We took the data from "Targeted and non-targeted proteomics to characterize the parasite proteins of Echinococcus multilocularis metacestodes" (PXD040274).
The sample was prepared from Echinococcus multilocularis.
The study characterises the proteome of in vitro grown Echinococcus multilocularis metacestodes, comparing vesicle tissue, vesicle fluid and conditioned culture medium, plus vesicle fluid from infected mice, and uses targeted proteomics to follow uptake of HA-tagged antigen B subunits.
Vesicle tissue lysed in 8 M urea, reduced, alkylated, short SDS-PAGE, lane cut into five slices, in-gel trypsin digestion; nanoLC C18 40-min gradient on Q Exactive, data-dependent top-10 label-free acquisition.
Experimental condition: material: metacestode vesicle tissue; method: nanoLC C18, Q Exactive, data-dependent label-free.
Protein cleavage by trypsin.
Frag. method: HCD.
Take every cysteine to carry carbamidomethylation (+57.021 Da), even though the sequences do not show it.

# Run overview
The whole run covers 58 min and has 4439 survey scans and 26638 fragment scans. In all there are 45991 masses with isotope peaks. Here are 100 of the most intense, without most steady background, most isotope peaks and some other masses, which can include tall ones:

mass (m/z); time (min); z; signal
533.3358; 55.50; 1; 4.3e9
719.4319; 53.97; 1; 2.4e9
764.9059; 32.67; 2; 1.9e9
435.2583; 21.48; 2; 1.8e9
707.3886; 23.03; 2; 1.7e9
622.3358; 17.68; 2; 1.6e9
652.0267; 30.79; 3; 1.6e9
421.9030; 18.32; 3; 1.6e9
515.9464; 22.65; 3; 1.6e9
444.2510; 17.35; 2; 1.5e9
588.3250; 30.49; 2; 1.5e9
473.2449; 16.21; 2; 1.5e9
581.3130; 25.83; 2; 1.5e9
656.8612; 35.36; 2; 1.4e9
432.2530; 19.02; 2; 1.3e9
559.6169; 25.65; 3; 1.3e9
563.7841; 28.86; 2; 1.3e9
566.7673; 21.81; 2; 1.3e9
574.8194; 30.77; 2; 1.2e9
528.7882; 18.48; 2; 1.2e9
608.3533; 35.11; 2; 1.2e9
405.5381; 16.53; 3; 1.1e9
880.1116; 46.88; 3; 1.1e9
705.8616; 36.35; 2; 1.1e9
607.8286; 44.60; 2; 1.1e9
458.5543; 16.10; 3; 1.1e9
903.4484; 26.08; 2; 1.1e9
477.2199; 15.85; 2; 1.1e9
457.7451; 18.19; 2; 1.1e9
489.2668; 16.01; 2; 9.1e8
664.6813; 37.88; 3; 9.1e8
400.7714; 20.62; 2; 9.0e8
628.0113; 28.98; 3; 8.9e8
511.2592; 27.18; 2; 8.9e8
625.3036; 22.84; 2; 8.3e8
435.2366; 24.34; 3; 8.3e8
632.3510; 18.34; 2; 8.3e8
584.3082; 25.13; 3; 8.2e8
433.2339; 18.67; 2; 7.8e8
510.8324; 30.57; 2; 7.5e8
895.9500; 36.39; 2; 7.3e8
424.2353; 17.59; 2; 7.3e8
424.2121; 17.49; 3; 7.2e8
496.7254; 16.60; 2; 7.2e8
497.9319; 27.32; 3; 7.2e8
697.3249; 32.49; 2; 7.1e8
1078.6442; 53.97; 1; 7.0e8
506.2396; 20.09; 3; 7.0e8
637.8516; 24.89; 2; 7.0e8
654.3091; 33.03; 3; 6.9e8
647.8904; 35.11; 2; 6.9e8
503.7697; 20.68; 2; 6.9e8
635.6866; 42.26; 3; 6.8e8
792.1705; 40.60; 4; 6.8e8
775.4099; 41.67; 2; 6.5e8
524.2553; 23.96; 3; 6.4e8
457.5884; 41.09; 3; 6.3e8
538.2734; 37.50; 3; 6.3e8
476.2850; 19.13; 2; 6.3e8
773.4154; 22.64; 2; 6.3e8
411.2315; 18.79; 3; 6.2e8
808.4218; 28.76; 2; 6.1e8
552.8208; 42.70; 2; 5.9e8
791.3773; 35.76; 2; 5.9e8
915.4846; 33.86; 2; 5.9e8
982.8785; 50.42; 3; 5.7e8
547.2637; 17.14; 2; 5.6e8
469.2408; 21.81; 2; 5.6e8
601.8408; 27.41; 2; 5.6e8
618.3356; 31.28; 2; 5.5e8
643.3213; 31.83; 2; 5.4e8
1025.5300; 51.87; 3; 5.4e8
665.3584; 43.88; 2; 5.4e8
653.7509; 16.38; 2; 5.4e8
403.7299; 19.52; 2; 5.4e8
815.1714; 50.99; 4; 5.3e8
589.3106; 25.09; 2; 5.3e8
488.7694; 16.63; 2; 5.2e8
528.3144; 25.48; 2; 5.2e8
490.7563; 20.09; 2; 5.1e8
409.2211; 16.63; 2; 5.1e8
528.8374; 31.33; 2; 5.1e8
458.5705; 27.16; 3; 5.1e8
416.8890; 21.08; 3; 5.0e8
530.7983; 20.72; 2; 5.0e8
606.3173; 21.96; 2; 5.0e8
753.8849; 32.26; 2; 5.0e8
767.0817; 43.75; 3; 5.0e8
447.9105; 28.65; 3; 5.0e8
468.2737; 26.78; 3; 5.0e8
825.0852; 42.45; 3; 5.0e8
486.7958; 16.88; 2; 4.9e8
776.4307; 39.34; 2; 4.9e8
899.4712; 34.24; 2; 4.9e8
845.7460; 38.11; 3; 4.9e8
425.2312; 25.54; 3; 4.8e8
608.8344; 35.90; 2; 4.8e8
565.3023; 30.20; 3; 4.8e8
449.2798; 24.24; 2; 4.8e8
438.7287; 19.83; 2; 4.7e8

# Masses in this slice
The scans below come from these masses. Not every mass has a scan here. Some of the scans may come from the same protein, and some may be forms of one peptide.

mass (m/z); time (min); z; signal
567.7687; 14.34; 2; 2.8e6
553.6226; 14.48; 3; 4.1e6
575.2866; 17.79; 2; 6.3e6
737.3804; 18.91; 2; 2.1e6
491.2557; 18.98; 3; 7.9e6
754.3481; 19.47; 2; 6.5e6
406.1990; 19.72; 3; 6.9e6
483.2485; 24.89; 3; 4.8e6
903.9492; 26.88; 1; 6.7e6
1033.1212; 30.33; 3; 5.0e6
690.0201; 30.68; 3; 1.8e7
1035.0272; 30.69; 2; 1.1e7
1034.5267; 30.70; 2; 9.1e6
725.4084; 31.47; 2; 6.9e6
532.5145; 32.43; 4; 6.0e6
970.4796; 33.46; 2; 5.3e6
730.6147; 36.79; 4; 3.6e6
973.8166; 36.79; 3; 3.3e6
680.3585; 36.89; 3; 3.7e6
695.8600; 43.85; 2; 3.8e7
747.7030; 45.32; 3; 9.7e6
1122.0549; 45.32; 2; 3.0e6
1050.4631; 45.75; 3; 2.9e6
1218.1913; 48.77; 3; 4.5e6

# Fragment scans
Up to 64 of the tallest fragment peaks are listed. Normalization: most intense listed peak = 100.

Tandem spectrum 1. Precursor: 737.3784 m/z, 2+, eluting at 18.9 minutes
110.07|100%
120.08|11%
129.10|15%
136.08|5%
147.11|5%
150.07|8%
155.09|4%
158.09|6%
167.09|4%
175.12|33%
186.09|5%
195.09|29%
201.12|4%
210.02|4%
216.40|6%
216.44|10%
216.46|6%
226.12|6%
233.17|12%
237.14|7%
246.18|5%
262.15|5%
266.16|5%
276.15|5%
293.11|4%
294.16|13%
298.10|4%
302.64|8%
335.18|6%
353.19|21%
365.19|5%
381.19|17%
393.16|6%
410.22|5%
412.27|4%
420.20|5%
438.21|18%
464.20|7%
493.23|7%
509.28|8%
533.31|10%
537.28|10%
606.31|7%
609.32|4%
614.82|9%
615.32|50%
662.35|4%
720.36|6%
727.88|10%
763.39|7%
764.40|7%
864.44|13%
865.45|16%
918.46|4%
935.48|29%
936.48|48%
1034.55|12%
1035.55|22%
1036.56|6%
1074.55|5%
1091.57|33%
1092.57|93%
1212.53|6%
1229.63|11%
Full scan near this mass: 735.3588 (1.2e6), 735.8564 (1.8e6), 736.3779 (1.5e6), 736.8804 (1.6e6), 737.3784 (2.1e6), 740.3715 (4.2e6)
Candidate: GSVHGVATTESALSR isolated at M+2
Confidence in the match: 99%
Runners-up: none found
What each peak is: {"immonium H": 110.07, "y1-NH3": 158.09, "y1": 175.12, "b3-H2O": 226.12, "y2": 262.15, "VHG internal": 294.16, "a4": 353.19, "HGVA internal": 365.19, "b4": 381.19, "a5": 410.22, "b5-H2O": 420.20, "b5": 438.21, "a6": 509.28, "y5": 533.31, "b6": 537.28, "y12^2+": 614.82, "y12^2+ 13C": 615.32, "y6": 662.35, "y7": 763.39, "y7 13C": 764.40, "y8": 864.44, "y9-NH3": 918.46, "y9": 935.48, "y9 13C": 936.48, "y10": 1034.55, "y10 13C": 1035.55, "y11-NH3": 1074.55, "y11": 1091.57, "y11 13C": 1092.57}

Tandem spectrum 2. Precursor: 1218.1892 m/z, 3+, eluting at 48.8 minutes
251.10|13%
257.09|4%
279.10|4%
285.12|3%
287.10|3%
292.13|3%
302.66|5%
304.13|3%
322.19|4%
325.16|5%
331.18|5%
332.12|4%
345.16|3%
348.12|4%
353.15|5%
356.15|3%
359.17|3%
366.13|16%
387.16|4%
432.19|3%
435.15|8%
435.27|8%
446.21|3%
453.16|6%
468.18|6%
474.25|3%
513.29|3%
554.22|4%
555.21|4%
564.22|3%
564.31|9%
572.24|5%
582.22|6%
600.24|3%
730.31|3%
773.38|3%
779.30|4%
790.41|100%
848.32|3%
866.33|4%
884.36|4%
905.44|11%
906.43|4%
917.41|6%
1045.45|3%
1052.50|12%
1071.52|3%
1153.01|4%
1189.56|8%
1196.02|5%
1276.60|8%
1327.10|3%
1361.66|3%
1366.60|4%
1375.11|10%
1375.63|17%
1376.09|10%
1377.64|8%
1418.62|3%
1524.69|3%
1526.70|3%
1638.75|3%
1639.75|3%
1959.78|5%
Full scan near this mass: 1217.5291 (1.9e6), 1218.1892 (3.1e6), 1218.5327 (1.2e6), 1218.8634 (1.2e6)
Candidate: SYDSFGGTSPGGFSGSASSFENFTSHFDPEELFR isolated at M+2
Confidence in the match: 95%
Runners-up: none found
What each peak is: {"b2": 251.10, "YD internal": 279.10, "SFG internal": 292.13, "y2": 322.19, "b3-H2O": 348.12, "PEE internal": 356.15, "PGGF internal": 359.17, "b3": 366.13, "b4-H2O": 435.15, "y3": 435.27, "b4": 453.16, "y4": 564.31, "a5": 572.24, "b5-H2O": 582.22, "b5": 600.24, "y6-NH3": 773.38, "y6": 790.41, "y7": 905.44, "y8": 1052.50, "y9": 1189.56, "y21^2+": 1196.02, "y10": 1276.60, "y25-NH3^2+": 1366.60, "y25^2+": 1375.11, "y11": 1377.64, "y26^2+": 1418.62, "y13": 1638.75, "y13 13C": 1639.75}

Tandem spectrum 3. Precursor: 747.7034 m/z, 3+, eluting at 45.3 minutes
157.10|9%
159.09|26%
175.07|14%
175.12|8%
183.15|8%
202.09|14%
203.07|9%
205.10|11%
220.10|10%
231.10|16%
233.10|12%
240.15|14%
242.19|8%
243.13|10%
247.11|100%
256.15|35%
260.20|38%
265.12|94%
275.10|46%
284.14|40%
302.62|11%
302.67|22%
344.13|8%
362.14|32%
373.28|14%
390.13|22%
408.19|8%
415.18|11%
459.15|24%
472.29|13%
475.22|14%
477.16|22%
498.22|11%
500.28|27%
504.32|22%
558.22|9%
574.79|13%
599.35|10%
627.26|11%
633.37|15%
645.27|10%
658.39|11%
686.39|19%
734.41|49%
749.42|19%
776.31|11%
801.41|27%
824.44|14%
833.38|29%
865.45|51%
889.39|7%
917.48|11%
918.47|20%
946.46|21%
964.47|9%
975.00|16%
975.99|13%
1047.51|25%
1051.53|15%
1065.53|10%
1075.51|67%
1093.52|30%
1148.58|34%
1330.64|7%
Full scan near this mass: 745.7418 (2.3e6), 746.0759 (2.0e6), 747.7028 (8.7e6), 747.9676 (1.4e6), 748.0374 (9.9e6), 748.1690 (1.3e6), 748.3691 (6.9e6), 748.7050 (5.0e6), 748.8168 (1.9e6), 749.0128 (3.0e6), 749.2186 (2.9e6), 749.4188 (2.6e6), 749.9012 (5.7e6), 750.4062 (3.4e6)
Candidate: EYDSVTRLEPWMTEMLLK
Confidence in the match: 99%
Runners-up: none found
What each peak is: {"immonium W": 159.09, "DS-CO internal": 175.07, "DS internal": 203.07, "MT-CO internal": 205.10, "TE internal": 231.10, "MT internal": 233.10, "y2-H2O": 242.19, "LE internal": 243.13, "y2": 260.20, "a2": 265.12, "b2-H2O": 275.10, "PW internal": 284.14, "MTE-H2O internal": 344.13, "MTE internal": 362.14, "y3": 373.28, "b3-H2O": 390.13, "PWM internal": 415.18, "TEML internal": 475.22, "b4-H2O": 477.16, "TRLE internal": 500.28, "y4": 504.32, "y9^2+": 574.79, "y5": 633.37, "PWMTE internal": 645.27, "y6": 734.41, "PWMTEM internal": 776.31, "y13^2+": 824.44, "b7-H2O": 833.38, "y7": 865.45, "y15^2+": 917.48, "b8-H2O": 946.46, "b8": 964.47, "y16^2+": 975.00, "y17-H2O^2+": 1047.51, "y8": 1051.53, "a9": 1065.53, "b9-H2O": 1075.51, "b9": 1093.52, "y9": 1148.58}

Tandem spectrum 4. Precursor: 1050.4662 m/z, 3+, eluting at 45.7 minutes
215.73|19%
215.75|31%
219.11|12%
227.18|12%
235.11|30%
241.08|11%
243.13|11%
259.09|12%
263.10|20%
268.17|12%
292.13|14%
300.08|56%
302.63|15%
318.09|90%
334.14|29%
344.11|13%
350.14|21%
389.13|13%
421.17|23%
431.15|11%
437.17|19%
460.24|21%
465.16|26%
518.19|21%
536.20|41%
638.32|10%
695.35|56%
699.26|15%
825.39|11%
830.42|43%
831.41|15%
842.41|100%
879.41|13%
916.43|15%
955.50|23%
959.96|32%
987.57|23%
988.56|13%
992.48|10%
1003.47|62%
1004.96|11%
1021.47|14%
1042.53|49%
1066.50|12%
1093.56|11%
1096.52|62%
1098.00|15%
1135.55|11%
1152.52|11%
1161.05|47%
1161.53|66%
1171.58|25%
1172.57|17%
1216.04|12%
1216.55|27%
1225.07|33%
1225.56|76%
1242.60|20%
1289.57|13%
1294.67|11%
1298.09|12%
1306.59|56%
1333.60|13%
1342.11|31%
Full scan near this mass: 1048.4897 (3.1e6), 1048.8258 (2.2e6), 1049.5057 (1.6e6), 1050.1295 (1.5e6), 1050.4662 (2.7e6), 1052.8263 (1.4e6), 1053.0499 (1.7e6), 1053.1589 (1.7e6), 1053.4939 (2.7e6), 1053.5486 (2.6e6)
Candidate: DSDFAYQEWSSGDRNFAESIFGFNTTR isolated at M+2
Confidence in the match: 99%
Runners-up: none found
What each peak is: {"FA internal": 219.11, "AY internal": 235.11, "DF internal": 263.10, "YQ internal": 292.13, "b3-H2O": 300.08, "b3": 318.09, "DFA internal": 334.14, "SDF internal": 350.14, "YQE internal": 421.17, "a4": 437.17, "b4": 465.16, "b5-H2O": 518.19, "b5": 536.20, "y5": 638.32, "y6": 695.35, "b6": 699.26, "y7-NH3": 825.39, "y14^2+": 830.42, "y7": 842.41, "y15-NH3^2+": 879.41, "y16^2+": 916.43, "y8": 955.50, "y17^2+": 959.96, "y18^2+": 1003.47, "y9": 1042.53, "y19^2+": 1096.52, "y20-NH3^2+": 1152.52, "y20^2+": 1161.05, "y10": 1171.58, "y21-H2O^2+": 1216.04, "y21-NH3^2+": 1216.55, "y21^2+": 1225.07, "y11-NH3": 1225.56, "y11": 1242.60, "y22-NH3^2+": 1298.09, "y22^2+": 1306.59, "y23-NH3^2+": 1333.60, "y23^2+": 1342.11}

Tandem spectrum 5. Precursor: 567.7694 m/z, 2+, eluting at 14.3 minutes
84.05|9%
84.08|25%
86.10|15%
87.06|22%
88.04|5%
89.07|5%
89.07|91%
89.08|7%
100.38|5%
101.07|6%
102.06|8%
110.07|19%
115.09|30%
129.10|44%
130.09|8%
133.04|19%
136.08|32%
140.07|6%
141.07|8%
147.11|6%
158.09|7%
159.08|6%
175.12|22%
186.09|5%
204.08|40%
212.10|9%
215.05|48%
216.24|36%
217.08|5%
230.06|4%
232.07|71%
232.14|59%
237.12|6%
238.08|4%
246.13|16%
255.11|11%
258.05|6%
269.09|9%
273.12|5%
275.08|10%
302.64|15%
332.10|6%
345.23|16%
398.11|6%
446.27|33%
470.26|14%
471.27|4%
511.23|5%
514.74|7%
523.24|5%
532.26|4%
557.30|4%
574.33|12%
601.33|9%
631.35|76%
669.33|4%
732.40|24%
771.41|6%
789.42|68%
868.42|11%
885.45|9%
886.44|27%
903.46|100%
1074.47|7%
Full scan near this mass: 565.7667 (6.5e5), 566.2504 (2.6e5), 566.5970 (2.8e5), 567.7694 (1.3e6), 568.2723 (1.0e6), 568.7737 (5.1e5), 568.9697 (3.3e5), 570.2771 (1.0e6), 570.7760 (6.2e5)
Candidate: ACNGTGQTIGR
Confidence in the match: 99%
Runners-up: none found
What each peak is: {"immonium Q-NH3": 84.05, "immonium L/I": 86.10, "immonium N": 87.06, "immonium Q": 101.07, "immonium C(cam)": 133.04, "GT-H2O internal": 141.07, "y1-NH3": 158.09, "GT internal": 159.08, "y1": 175.12, "GQ internal": 186.09, "a2": 204.08, "b2": 232.07, "y2": 232.14, "NGT-H2O internal": 255.11, "NGT internal": 273.12, "CN internal": 275.08, "CNG internal": 332.10, "y3": 345.23, "y4": 446.27, "y10-H2O^2+": 523.24, "y5-NH3": 557.30, "y5": 574.33, "y6": 631.35, "y7": 732.40, "y8-H2O": 771.41, "y8": 789.42, "y9-H2O": 885.45, "y9-NH3": 886.44, "y9": 903.46}

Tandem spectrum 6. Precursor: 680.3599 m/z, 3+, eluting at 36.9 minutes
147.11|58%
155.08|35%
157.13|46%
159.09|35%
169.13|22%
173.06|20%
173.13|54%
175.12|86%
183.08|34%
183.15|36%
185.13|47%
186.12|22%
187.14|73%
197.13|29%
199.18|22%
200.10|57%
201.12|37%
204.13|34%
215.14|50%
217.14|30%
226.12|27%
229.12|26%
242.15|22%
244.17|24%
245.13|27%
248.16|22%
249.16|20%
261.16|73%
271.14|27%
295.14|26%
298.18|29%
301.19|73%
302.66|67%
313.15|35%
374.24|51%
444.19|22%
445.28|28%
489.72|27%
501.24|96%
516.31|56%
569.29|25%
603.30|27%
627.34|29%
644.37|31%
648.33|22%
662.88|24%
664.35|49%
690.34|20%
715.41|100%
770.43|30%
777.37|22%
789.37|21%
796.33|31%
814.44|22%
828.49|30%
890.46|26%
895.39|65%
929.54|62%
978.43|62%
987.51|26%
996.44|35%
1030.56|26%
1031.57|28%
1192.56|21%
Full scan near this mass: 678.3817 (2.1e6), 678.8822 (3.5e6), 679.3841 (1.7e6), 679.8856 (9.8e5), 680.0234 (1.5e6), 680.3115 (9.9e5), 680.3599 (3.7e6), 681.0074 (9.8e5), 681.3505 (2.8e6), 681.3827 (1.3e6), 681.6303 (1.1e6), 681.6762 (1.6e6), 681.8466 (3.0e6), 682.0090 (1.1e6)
Candidate: DGADVHSNVTITLAQAALGGK isolated at M+1
Confidence in the match: 99%
Runners-up: none found
What each peak is: {"y1": 147.11, "b2": 173.06, "y2-H2O": 186.12, "y2": 204.13, "ALG internal": 242.15, "y3": 261.16, "AQA internal": 271.14, "y4": 374.24, "y5": 445.28, "b10-H2O^2+": 489.72, "y6": 516.31, "y7-NH3": 627.34, "y7": 644.37, "y8": 715.41, "b8": 796.33, "y9": 828.49, "b9": 895.39, "y10": 929.54, "b10-H2O": 978.43, "b10": 996.44, "b12-H2O": 1192.56}

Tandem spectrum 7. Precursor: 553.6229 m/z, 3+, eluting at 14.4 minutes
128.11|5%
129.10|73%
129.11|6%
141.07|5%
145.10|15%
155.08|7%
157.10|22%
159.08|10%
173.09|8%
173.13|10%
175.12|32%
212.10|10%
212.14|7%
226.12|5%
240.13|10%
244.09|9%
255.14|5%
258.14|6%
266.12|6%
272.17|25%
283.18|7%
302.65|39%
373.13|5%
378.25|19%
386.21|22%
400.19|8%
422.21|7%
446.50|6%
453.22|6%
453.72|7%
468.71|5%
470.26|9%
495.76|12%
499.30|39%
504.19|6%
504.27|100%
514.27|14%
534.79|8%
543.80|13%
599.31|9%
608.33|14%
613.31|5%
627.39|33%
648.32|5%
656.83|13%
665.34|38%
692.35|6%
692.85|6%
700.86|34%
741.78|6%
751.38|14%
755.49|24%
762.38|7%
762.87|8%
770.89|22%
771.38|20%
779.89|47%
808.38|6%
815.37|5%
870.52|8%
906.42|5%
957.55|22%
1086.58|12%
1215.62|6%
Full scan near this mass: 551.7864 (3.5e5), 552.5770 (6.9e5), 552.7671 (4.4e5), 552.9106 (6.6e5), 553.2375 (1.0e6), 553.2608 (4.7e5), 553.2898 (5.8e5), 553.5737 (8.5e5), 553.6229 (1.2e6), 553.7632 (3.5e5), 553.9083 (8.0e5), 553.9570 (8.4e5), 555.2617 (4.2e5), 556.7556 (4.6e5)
Candidate: no reliable match

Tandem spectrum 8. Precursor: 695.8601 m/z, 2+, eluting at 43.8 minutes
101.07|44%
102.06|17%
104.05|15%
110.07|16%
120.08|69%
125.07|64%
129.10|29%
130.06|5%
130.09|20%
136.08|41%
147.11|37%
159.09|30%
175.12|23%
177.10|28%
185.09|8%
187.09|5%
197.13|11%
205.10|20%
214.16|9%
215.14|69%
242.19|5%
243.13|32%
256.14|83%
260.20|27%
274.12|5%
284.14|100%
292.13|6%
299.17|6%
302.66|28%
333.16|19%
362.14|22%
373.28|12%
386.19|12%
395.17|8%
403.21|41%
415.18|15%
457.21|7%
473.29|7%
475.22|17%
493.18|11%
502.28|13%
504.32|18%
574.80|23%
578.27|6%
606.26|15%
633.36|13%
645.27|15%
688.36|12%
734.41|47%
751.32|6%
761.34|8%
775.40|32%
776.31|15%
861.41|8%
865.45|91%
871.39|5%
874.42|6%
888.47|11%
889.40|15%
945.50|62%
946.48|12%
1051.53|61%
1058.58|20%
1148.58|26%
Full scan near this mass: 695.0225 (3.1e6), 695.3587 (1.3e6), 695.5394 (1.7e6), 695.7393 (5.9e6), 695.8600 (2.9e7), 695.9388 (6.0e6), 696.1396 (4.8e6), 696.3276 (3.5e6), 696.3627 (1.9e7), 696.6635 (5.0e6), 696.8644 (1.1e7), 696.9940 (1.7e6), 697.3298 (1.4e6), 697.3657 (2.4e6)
Relative to scan 3, this peptide measures about 850.38 Da lighter. Shared peaks include scan 3's y3, y4, y5, y6, y7, y8, y9 and y9^2+. Moved by the same mass: scan 3's b9 to 243.13 (b2 here).
Candidate: LEPWMTEMLLK
Confidence in the match: 99%
Runners-up: none found
What each peak is: {"immonium E": 102.06, "immonium M": 104.05, "y1-H2O": 129.10, "y1-NH3": 130.09, "y1": 147.11, "immonium W": 159.09, "a2": 215.14, "y2-H2O": 242.19, "b2": 243.13, "y2": 260.20, "MTE internal": 362.14, "y3": 373.28, "PWM internal": 415.18, "TEML internal": 475.22, "MTEM internal": 493.18, "y4": 504.32, "y9^2+": 574.80, "y5": 633.36, "PWMTE internal": 645.27, "y6": 734.41, "PWMTEM internal": 776.31, "y7": 865.45, "y8": 1051.53, "y9": 1148.58}

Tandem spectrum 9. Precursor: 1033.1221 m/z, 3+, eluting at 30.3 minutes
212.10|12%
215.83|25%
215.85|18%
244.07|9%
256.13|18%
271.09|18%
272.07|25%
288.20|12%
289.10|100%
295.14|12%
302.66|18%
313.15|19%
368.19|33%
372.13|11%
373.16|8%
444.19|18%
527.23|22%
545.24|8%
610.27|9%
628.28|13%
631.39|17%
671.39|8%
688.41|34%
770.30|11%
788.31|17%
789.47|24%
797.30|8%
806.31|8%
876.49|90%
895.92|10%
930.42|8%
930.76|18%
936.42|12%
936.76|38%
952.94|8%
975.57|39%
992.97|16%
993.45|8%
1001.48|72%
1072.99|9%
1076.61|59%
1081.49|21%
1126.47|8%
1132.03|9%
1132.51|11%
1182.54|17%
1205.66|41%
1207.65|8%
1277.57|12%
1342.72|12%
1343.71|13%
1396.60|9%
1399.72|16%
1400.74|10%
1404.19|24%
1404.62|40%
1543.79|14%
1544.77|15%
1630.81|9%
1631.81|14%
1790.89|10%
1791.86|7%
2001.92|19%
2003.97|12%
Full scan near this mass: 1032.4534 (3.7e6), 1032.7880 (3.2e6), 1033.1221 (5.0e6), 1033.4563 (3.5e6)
Candidate: CQPGTGMTTCPNCSGSGHETVSTGPFVLR isolated at M+2
Confidence in the match: 99%
Runners-up: none found
What each peak is: {"PN internal": 212.10, "PGT internal": 256.13, "b2-H2O": 271.09, "b2-NH3": 272.07, "y2": 288.20, "b2": 289.10, "PGTG internal": 313.15, "CPN internal": 372.13, "PGTGM internal": 444.19, "PGTGMT internal": 545.24, "y5": 631.39, "y6-NH3": 671.39, "y6": 688.41, "y7": 789.47, "y8": 876.49, "y17^2+": 895.92, "y27^3+": 936.42, "y18^2+": 952.94, "y9": 975.57, "y19-NH3^2+": 992.97, "y19^2+": 1001.48, "y20-NH3^2+": 1072.99, "y10": 1076.61, "y20^2+": 1081.49, "y21^2+": 1132.03, "y22^2+": 1182.54, "y11": 1205.66, "y12": 1342.72, "y13": 1399.72, "y15": 1543.79, "y16": 1630.81, "y16 13C": 1631.81, "y19": 2001.92}

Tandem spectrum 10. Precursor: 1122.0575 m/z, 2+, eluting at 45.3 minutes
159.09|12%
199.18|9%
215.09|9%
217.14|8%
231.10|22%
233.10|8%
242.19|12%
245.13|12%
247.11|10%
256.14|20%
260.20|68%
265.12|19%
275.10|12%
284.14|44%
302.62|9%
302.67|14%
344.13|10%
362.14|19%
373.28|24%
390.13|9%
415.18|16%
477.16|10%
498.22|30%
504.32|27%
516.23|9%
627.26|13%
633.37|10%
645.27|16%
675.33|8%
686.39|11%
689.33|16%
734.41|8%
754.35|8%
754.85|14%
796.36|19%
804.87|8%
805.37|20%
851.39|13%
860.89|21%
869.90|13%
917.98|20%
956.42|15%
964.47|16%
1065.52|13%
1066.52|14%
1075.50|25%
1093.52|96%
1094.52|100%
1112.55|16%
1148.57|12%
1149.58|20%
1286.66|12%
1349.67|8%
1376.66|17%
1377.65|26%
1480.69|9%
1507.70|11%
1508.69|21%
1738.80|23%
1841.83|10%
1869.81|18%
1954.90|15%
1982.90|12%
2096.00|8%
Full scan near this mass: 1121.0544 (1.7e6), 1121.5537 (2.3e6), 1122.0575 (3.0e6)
Candidate: EYDSVTRLEPWMTEMLLK isolated at M+2
Confidence in the match: 99%
Runners-up: none found
What each peak is: {"immonium W": 159.09, "y2-H2O": 242.19, "y2": 260.20, "a2": 265.12, "b2-H2O": 275.10, "MTE-H2O internal": 344.13, "MTE internal": 362.14, "y3": 373.28, "b3-H2O": 390.13, "PWM internal": 415.18, "b4-H2O": 477.16, "y4": 504.32, "PWMT internal": 516.23, "y5": 633.37, "PWMTE internal": 645.27, "y6": 734.41, "b12^2+": 754.35, "b12^2+ 13C": 754.85, "b13-NH3^2+": 796.36, "b13^2+": 804.87, "b13^2+ 13C": 805.37, "b7": 851.39, "b14-NH3^2+": 860.89, "b8": 964.47, "b9-H2O": 1075.50, "b9": 1093.52, "b9 13C": 1094.52, "y9": 1148.57, "y9 13C": 1149.58, "b11": 1376.66, "b11 13C": 1377.65, "b12": 1507.70, "b12 13C": 1508.69}

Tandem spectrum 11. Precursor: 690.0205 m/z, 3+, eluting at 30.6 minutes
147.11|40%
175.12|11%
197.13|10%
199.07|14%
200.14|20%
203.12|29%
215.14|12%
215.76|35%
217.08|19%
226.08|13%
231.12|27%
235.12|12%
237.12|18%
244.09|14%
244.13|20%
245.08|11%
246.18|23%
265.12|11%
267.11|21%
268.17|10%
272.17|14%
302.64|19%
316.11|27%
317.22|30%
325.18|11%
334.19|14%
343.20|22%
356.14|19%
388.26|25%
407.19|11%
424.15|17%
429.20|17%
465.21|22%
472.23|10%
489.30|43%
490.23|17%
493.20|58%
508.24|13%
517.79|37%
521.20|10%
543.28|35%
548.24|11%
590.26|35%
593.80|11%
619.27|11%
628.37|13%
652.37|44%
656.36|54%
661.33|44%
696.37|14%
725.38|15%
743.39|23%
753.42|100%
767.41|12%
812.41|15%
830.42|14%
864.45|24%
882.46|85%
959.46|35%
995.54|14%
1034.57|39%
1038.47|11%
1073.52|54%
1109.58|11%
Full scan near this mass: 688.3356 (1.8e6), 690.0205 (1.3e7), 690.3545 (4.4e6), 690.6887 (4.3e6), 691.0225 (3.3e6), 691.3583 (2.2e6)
Candidate: KVDEALSSENLETYTAAVK
Confidence in the match: 99%
Runners-up: none found
What each peak is: {"y1": 147.11, "SE-H2O internal": 199.07, "SE internal": 217.08, "EN-H2O internal": 226.08, "TY-CO internal": 237.12, "EN internal": 244.09, "TAA internal": 244.13, "DE internal": 245.08, "y2": 246.18, "TY internal": 265.12, "DEA internal": 316.11, "y3": 317.22, "b3-H2O": 325.18, "b3": 343.20, "y4": 388.26, "YTAA internal": 407.19, "DEAL internal": 429.20, "y5": 489.30, "b5": 543.28, "b11^2+": 593.80, "a6": 628.37, "y6": 652.37, "b6": 656.36, "b7-H2O": 725.38, "b7": 743.39, "y7": 753.42, "b8-H2O": 812.41, "b8": 830.42, "y8-H2O": 864.45, "y8": 882.46, "b9": 959.46, "y9": 995.54, "b10": 1073.52, "y10": 1109.58}

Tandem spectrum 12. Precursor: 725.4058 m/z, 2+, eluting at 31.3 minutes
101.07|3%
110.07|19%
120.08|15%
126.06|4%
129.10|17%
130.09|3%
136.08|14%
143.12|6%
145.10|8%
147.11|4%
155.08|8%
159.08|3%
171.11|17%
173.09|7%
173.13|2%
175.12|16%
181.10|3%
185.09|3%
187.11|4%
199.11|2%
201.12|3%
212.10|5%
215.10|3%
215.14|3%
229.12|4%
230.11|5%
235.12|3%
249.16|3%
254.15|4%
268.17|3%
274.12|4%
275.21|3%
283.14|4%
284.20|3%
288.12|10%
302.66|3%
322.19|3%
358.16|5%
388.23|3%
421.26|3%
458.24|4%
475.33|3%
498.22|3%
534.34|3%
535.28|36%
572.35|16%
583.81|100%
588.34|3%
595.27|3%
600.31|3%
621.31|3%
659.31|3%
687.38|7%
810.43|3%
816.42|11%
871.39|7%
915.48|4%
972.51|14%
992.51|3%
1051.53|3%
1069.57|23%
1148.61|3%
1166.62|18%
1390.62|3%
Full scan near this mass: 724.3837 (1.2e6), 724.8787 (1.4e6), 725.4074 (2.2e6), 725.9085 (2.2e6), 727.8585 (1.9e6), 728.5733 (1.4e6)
Candidate: VAIPPGVEDGQVLR
Confidence in the match: 99%
Runners-up: none found
What each peak is: {"immonium Q": 101.07, "a2": 143.12, "PG internal": 155.08, "b2": 171.11, "y1": 175.12, "VE-CO internal": 201.12, "VE internal": 229.12, "PGV internal": 254.15, "b3": 284.20, "PGVED internal": 498.22, "y10^2+": 535.28, "y5": 572.35, "y11^2+": 583.81, "PPGVED internal": 595.27, "y6": 687.38, "y7": 816.42, "y8": 915.48, "y9": 972.51, "y10": 1069.57, "y11-H2O": 1148.61, "y11": 1166.62}

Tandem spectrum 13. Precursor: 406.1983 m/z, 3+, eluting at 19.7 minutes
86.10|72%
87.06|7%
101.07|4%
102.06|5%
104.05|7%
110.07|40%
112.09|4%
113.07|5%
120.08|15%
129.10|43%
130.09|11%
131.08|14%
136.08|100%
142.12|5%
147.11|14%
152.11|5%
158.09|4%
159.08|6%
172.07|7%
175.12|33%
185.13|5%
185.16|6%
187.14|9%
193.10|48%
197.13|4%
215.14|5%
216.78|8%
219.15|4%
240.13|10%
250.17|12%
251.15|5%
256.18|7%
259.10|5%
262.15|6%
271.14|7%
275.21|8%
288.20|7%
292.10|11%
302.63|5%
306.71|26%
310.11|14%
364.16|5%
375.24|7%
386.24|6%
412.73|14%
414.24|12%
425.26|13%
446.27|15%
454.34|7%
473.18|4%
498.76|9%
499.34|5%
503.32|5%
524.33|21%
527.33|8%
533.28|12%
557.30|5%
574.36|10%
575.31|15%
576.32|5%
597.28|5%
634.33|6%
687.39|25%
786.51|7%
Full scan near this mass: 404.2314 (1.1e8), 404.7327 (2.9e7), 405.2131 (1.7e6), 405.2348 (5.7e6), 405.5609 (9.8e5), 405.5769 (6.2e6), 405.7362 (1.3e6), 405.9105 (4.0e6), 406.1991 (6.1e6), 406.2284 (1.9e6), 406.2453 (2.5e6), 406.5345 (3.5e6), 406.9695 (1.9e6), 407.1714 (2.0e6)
Candidate: GYGDHYVHLR
Confidence in the match: 90%
Runners-up: none found
What each peak is: {"immonium L/I": 86.10, "immonium H": 110.07, "immonium R-NH3": 112.09, "immonium Y": 136.08, "y1-NH3": 158.09, "y1": 175.12, "a2": 193.10, "HL internal": 251.15, "y2": 288.20, "GDH internal": 310.11, "y6^2+": 412.73, "y3": 425.26, "YGDH internal": 473.18, "y8^2+": 498.76, "y4": 524.33, "y5": 687.39}

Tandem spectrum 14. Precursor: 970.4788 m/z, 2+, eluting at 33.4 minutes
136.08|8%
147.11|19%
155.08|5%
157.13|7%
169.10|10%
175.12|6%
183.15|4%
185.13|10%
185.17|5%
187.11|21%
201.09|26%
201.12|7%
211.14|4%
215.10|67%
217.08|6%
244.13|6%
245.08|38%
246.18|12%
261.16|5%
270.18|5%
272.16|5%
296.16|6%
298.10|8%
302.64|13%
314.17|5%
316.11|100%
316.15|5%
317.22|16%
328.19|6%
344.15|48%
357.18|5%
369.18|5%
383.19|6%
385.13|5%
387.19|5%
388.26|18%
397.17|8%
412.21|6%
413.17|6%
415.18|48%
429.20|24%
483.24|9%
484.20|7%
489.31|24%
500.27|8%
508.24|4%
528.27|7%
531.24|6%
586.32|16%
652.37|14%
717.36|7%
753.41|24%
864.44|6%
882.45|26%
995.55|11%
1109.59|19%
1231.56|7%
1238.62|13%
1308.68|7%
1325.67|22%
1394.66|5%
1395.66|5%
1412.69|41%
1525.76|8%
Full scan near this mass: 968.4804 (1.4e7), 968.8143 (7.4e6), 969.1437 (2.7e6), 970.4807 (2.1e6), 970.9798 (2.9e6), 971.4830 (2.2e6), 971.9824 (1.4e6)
Compared with scan 11, the neutral mass is about 128.10 Da lighter. Shared peaks include that scan's y3, y4, y5, y6, y7, y8, y9 and y10. Shifted by that mass: that scan's b3 to 215.10 (b2 here), b5 to 415.18 (b4 here), b6 to 528.27 (b5 here).
Candidate: VDEALSSENLETYTAAVK
Confidence in the match: 99%
Runners-up: none found
What each peak is: {"immonium Y": 136.08, "y1": 147.11, "AL-CO internal": 157.13, "AL internal": 185.13, "a2": 187.11, "EA internal": 201.09, "LS internal": 201.12, "b2": 215.10, "SE internal": 217.08, "TAA internal": 244.13, "DE internal": 245.08, "y2": 246.18, "ALS internal": 272.16, "EAL-H2O internal": 296.16, "DEA-H2O internal": 298.10, "EAL internal": 314.17, "DEA internal": 316.11, "a3": 316.15, "y3": 317.22, "b3": 344.15, "ENL internal": 357.18, "a4": 387.19, "y4": 388.26, "b4-H2O": 397.17, "b4": 415.18, "DEAL internal": 429.20, "y5": 489.31, "a5": 500.27, "b5": 528.27, "y6": 652.37, "y7": 753.41, "y8-H2O": 864.44, "y8": 882.45, "y9": 995.55, "y10": 1109.59, "y11": 1238.62, "y12": 1325.67, "y13-NH3": 1395.66, "y13": 1412.69, "y14": 1525.76}

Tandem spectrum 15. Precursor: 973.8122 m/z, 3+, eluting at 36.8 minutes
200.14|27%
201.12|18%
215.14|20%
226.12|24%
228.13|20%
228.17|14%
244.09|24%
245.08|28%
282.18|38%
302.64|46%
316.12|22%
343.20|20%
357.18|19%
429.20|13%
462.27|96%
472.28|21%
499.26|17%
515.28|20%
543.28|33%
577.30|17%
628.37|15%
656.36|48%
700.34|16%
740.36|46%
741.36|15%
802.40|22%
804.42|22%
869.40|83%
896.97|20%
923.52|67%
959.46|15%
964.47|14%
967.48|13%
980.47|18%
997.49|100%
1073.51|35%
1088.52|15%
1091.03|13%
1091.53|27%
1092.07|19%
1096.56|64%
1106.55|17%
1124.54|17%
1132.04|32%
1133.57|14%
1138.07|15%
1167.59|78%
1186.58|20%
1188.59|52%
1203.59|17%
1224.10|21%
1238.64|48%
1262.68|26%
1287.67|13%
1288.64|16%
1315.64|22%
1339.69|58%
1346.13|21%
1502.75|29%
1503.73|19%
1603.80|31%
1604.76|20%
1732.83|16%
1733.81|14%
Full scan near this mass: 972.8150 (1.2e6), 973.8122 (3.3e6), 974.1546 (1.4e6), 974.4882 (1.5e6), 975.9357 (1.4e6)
Candidate: KVDEALSSENLETYTAAVKEYDSVTR isolated at M+1
Confidence in the match: 99%
Runners-up: none found
What each peak is: {"NL-CO internal": 200.14, "LS internal": 201.12, "NL internal": 228.13, "b2": 228.17, "EN internal": 244.09, "DE internal": 245.08, "DEA internal": 316.12, "b3": 343.20, "ENL internal": 357.18, "DEAL internal": 429.20, "y4": 462.27, "y8^2+": 499.26, "a5": 515.28, "b5": 543.28, "y5": 577.30, "a6": 628.37, "b6": 656.36, "b13-NH3^2+": 700.34, "y6": 740.36, "y14^2+": 802.40, "y7": 869.40, "b9": 959.46, "p-H2O^3+": 967.48, "y17^2+": 980.47, "y8": 997.49, "b10": 1073.51, "y19^2+": 1088.52, "y9": 1096.56, "y20^2+": 1132.04, "y10": 1167.59, "b11": 1186.58, "y21^2+": 1188.59, "y22^2+": 1224.10, "y11": 1238.64, "y23^2+": 1288.64, "b12": 1315.64, "y12": 1339.69, "y24^2+": 1346.13, "y13": 1502.75, "y14": 1603.80, "y15": 1732.83, "b16-H2O": 1733.81}

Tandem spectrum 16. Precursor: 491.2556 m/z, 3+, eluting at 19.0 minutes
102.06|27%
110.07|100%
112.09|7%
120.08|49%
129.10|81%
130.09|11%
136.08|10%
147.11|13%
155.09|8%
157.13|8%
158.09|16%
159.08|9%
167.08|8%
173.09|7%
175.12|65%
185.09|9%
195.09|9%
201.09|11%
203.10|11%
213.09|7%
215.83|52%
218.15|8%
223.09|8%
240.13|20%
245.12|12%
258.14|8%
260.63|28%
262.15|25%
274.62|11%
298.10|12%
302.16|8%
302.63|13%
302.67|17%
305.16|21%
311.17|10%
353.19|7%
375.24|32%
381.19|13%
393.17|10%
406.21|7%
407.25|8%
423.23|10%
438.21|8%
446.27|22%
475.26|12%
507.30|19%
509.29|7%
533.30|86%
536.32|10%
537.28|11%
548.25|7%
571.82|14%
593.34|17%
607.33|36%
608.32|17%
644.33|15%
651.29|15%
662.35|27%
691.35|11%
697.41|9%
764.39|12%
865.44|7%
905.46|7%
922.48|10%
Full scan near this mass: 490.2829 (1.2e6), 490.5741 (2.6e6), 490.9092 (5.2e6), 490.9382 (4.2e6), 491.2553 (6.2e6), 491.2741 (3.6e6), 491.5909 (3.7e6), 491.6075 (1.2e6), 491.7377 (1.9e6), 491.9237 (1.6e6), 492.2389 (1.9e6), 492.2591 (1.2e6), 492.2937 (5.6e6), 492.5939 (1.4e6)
Candidate: GSVHGVATTESALSR
Confidence in the match: 99%
Runners-up: none found
What each peak is: {"immonium E": 102.06, "immonium H": 110.07, "immonium R-NH3": 112.09, "y1-NH3": 158.09, "y1": 175.12, "y2-NH3": 245.12, "y2": 262.15, "a4": 353.19, "y3": 375.24, "b4": 381.19, "b5": 438.21, "y4": 446.27, "a6": 509.29, "y5": 533.30, "b6": 537.28, "b7": 608.32, "y6-H2O": 644.33, "y6": 662.35, "b8-H2O": 691.35}

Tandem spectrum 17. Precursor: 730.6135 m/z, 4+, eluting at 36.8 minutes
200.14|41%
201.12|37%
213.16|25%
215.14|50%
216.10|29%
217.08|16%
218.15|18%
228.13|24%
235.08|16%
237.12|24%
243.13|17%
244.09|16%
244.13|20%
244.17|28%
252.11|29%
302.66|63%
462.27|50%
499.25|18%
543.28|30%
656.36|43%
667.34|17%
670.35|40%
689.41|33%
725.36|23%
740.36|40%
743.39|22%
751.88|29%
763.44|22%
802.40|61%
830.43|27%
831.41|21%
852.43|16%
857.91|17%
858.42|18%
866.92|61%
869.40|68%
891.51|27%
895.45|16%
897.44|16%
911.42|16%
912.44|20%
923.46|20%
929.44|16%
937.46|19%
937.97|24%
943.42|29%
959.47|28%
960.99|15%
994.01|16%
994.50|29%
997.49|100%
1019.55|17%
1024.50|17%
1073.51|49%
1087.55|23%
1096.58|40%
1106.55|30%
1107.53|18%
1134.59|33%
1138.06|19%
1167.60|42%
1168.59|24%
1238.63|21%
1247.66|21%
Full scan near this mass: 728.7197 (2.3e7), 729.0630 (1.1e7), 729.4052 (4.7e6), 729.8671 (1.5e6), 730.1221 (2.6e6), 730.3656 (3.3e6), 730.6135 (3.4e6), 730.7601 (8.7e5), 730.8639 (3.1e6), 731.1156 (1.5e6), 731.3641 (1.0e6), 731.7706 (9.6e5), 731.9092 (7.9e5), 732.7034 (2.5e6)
Candidate: KVDEALSSENLETYTAAVKEYDSVTR isolated at M+1
Confidence in the match: 99%
Runners-up: none found
What each peak is: {"NL-CO internal": 200.14, "LS internal": 201.12, "LE-CO internal": 215.14, "EN-CO internal": 216.10, "SE internal": 217.08, "NL internal": 228.13, "LE internal": 243.13, "EN internal": 244.09, "TAA internal": 244.13, "y4": 462.27, "y8^2+": 499.25, "b5": 543.28, "b6": 656.36, "y12^2+": 670.35, "y6": 740.36, "b7": 743.39, "y13^2+": 751.88, "y14^2+": 802.40, "b8": 830.43, "y15-H2O^2+": 857.91, "y15-NH3^2+": 858.42, "y15^2+": 866.92, "y7": 869.40, "y16^2+": 923.46, "b9": 959.47, "y8": 997.49, "b10": 1073.51, "y9": 1096.58, "y10": 1167.60, "b11-H2O": 1168.59, "y11": 1238.63}

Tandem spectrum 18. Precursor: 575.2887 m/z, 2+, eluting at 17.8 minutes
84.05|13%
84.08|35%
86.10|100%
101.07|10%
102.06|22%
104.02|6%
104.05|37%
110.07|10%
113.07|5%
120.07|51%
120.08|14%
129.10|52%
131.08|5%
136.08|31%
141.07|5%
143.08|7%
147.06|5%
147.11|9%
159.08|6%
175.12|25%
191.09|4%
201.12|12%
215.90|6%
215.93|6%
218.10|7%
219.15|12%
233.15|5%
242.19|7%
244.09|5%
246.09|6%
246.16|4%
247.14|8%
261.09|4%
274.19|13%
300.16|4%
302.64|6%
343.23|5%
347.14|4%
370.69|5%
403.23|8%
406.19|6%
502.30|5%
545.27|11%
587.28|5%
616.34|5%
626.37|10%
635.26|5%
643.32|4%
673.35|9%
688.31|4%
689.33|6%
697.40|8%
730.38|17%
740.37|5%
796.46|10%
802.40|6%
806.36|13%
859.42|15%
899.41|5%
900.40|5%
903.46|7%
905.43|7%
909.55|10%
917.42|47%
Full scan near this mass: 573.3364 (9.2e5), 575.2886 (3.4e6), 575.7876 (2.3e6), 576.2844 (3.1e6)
Candidate: KTLSNEEDIT
Confidence in the match: 99%
Runners-up: none found
What each peak is: {"immonium E-H2O": 84.05, "immonium K-NH3": 84.08, "immonium L/I": 86.10, "y1-H2O": 102.06, "y1": 120.07, "y2": 233.15, "b3": 343.23, "b6": 673.35, "b7": 802.40, "b8-H2O": 899.41, "b8-NH3": 900.40, "b8": 917.42}
Looks chimeric with: IKIVAPPERK [z=2] - y1 147.11, b2 242.19, y5 626.37, y6 697.40, y7 796.46, y8 909.55

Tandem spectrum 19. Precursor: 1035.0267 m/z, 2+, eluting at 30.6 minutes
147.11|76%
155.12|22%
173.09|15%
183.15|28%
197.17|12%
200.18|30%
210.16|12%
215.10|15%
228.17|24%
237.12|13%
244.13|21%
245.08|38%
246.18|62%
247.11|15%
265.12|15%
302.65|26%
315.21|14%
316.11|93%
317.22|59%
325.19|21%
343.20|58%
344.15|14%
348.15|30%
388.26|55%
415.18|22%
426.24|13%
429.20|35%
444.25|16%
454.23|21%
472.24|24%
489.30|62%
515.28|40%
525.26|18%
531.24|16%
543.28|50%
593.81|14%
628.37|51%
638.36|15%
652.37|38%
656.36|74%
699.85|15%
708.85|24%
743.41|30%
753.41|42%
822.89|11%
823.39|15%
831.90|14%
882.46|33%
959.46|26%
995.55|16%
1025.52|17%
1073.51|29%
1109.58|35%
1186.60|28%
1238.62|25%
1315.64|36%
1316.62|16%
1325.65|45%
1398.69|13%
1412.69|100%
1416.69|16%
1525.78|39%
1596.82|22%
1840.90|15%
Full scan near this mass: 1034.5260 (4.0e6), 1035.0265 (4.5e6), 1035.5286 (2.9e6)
Candidate: KVDEALSSENLETYTAAVK isolated at M+1
Confidence in the match: 99%
Runners-up: none found
What each peak is: {"y1": 147.11, "TA internal": 173.09, "a2": 200.18, "b2-H2O": 210.16, "VD internal": 215.10, "b2": 228.17, "TY-CO internal": 237.12, "TAA internal": 244.13, "DE internal": 245.08, "y2": 246.18, "TY-H2O internal": 247.11, "TY internal": 265.12, "a3": 315.21, "DEA internal": 316.11, "y3": 317.22, "b3-H2O": 325.19, "b3": 343.20, "VDE internal": 344.15, "y4": 388.26, "VDEA internal": 415.18, "DEAL internal": 429.20, "b4-H2O": 454.23, "b4": 472.24, "y5": 489.30, "a5": 515.28, "b5-H2O": 525.26, "b5": 543.28, "b11^2+": 593.81, "a6": 628.37, "b6-H2O": 638.36, "y6": 652.37, "b6": 656.36, "b13-H2O^2+": 699.85, "b13^2+": 708.85, "b7": 743.41, "y7": 753.41, "b15-H2O^2+": 831.90, "y8": 882.46, "b9": 959.46, "y9": 995.55, "p-H2O^2+": 1025.52, "b10": 1073.51, "y10": 1109.58, "b11": 1186.60, "y11": 1238.62, "b12": 1315.64, "y12": 1325.65, "b13-H2O": 1398.69, "y13": 1412.69, "b13": 1416.69, "y14": 1525.78, "y15": 1596.82, "y17": 1840.90}

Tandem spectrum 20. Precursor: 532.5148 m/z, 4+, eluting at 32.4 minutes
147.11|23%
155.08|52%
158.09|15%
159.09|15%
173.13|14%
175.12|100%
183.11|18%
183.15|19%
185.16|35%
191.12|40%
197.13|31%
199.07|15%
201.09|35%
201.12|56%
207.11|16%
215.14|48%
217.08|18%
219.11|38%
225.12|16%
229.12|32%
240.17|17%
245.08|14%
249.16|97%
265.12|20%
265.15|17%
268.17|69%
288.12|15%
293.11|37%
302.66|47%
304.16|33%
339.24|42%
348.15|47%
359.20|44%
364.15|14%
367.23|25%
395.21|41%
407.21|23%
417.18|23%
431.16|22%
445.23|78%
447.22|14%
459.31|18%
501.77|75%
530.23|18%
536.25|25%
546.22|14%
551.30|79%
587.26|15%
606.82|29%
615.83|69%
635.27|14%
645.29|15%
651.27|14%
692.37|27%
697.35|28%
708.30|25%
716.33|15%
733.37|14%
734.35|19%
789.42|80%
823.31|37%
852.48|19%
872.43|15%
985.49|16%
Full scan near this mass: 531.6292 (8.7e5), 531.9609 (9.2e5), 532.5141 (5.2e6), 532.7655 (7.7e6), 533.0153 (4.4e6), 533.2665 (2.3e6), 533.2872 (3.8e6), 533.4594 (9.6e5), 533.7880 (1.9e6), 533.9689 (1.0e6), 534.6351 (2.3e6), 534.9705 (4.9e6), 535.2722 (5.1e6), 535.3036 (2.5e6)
Candidate: FAEVSEAYEVLGDEEKRR
Confidence in the match: 99%
Runners-up: none found
What each peak is: {"y1-NH3": 158.09, "y1": 175.12, "a2": 191.12, "b2": 219.11, "SEA internal": 288.12, "b3": 348.15, "y5^2+": 359.20, "y7^2+": 445.23, "b4": 447.22, "y3": 459.31, "y8^2+": 501.77, "y9^2+": 551.30, "y10-H2O^2+": 606.82, "y10^2+": 615.83, "b6-H2O": 645.29, "y11^2+": 697.35, "b7-H2O": 716.33, "y7-NH3": 872.43, "y8-NH3": 985.49}

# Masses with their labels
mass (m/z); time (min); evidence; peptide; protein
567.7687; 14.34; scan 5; ACNGTGQTIGR; Protein tumorous imaginal discs (A0A068YC75)
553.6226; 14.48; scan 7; unlabelled; -
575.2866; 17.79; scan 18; KTLSNEEDIT; N ethylmaleimide sensitive factor attachment (A0A068YA79)
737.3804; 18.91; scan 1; GSVHGVATTESALSR isolated at M+2; Protein tumorous imaginal discs (A0A068YC75)
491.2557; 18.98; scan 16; GSVHGVATTESALSR; Protein tumorous imaginal discs (A0A068YC75)
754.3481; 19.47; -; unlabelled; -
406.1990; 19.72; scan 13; GYGDHYVHLR; Protein tumorous imaginal discs (A0A068YC75)
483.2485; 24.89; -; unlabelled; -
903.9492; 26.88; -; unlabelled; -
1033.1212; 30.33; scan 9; CQPGTGMTTCPNCSGSGHETVSTGPFVLR isolated at M+2; Protein tumorous imaginal discs (A0A068YC75)
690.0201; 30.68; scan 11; KVDEALSSENLETYTAAVK; N ethylmaleimide sensitive factor attachment (A0A068YA79)
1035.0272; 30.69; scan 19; KVDEALSSENLETYTAAVK isolated at M+1; N ethylmaleimide sensitive factor attachment (A0A068YA79)
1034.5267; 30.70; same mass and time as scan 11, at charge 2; KVDEALSSENLETYTAAVK; N ethylmaleimide sensitive factor attachment (A0A068YA79)
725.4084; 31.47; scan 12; VAIPPGVEDGQVLR; Protein tumorous imaginal discs (A0A068YC75)
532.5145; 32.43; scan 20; FAEVSEAYEVLGDEEKRR; Protein tumorous imaginal discs (A0A068YC75)
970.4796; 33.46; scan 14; VDEALSSENLETYTAAVK; N ethylmaleimide sensitive factor attachment (A0A068YA79)
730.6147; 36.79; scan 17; KVDEALSSENLETYTAAVKEYDSVTR isolated at M+1; N ethylmaleimide sensitive factor attachment (A0A068YA79)
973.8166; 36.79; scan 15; KVDEALSSENLETYTAAVKEYDSVTR isolated at M+1; N ethylmaleimide sensitive factor attachment (A0A068YA79)
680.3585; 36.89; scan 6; DGADVHSNVTITLAQAALGGK isolated at M+1; Protein tumorous imaginal discs (A0A068YC75)
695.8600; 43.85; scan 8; LEPWMTEMLLK; N ethylmaleimide sensitive factor attachment (A0A068YA79)
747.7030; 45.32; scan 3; EYDSVTRLEPWMTEMLLK; N ethylmaleimide sensitive factor attachment (A0A068YA79)
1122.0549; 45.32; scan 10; EYDSVTRLEPWMTEMLLK isolated at M+2; N ethylmaleimide sensitive factor attachment (A0A068YA79)
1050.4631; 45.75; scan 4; DSDFAYQEWSSGDRNFAESIFGFNTTR isolated at M+2; Protein tumorous imaginal discs (A0A068YC75)
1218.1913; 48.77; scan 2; SYDSFGGTSPGGFSGSASSFENFTSHFDPEELFR isolated at M+2; Protein tumorous imaginal discs (A0A068YC75)

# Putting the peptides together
- Scans 1, 2, 4, 5, 6, 9, 12, 13, 16 and 20: 9 peptides of Protein tumorous imaginal discs (EmuJ_001009900, A0A068YC75). These scans cover residues 76-127, 132-158, 193-221, 240-250, 255-268, 301-321, 359-368 and 395-409 of its 469 residues.
- Scans 3, 8, 10, 11, 14, 15, 17, 18 and 19: 6 peptides of N ethylmaleimide sensitive factor attachment (EmuJ_000906800, A0A068YA79). These scans cover residues 243-279 and 282-291 of its 291 residues.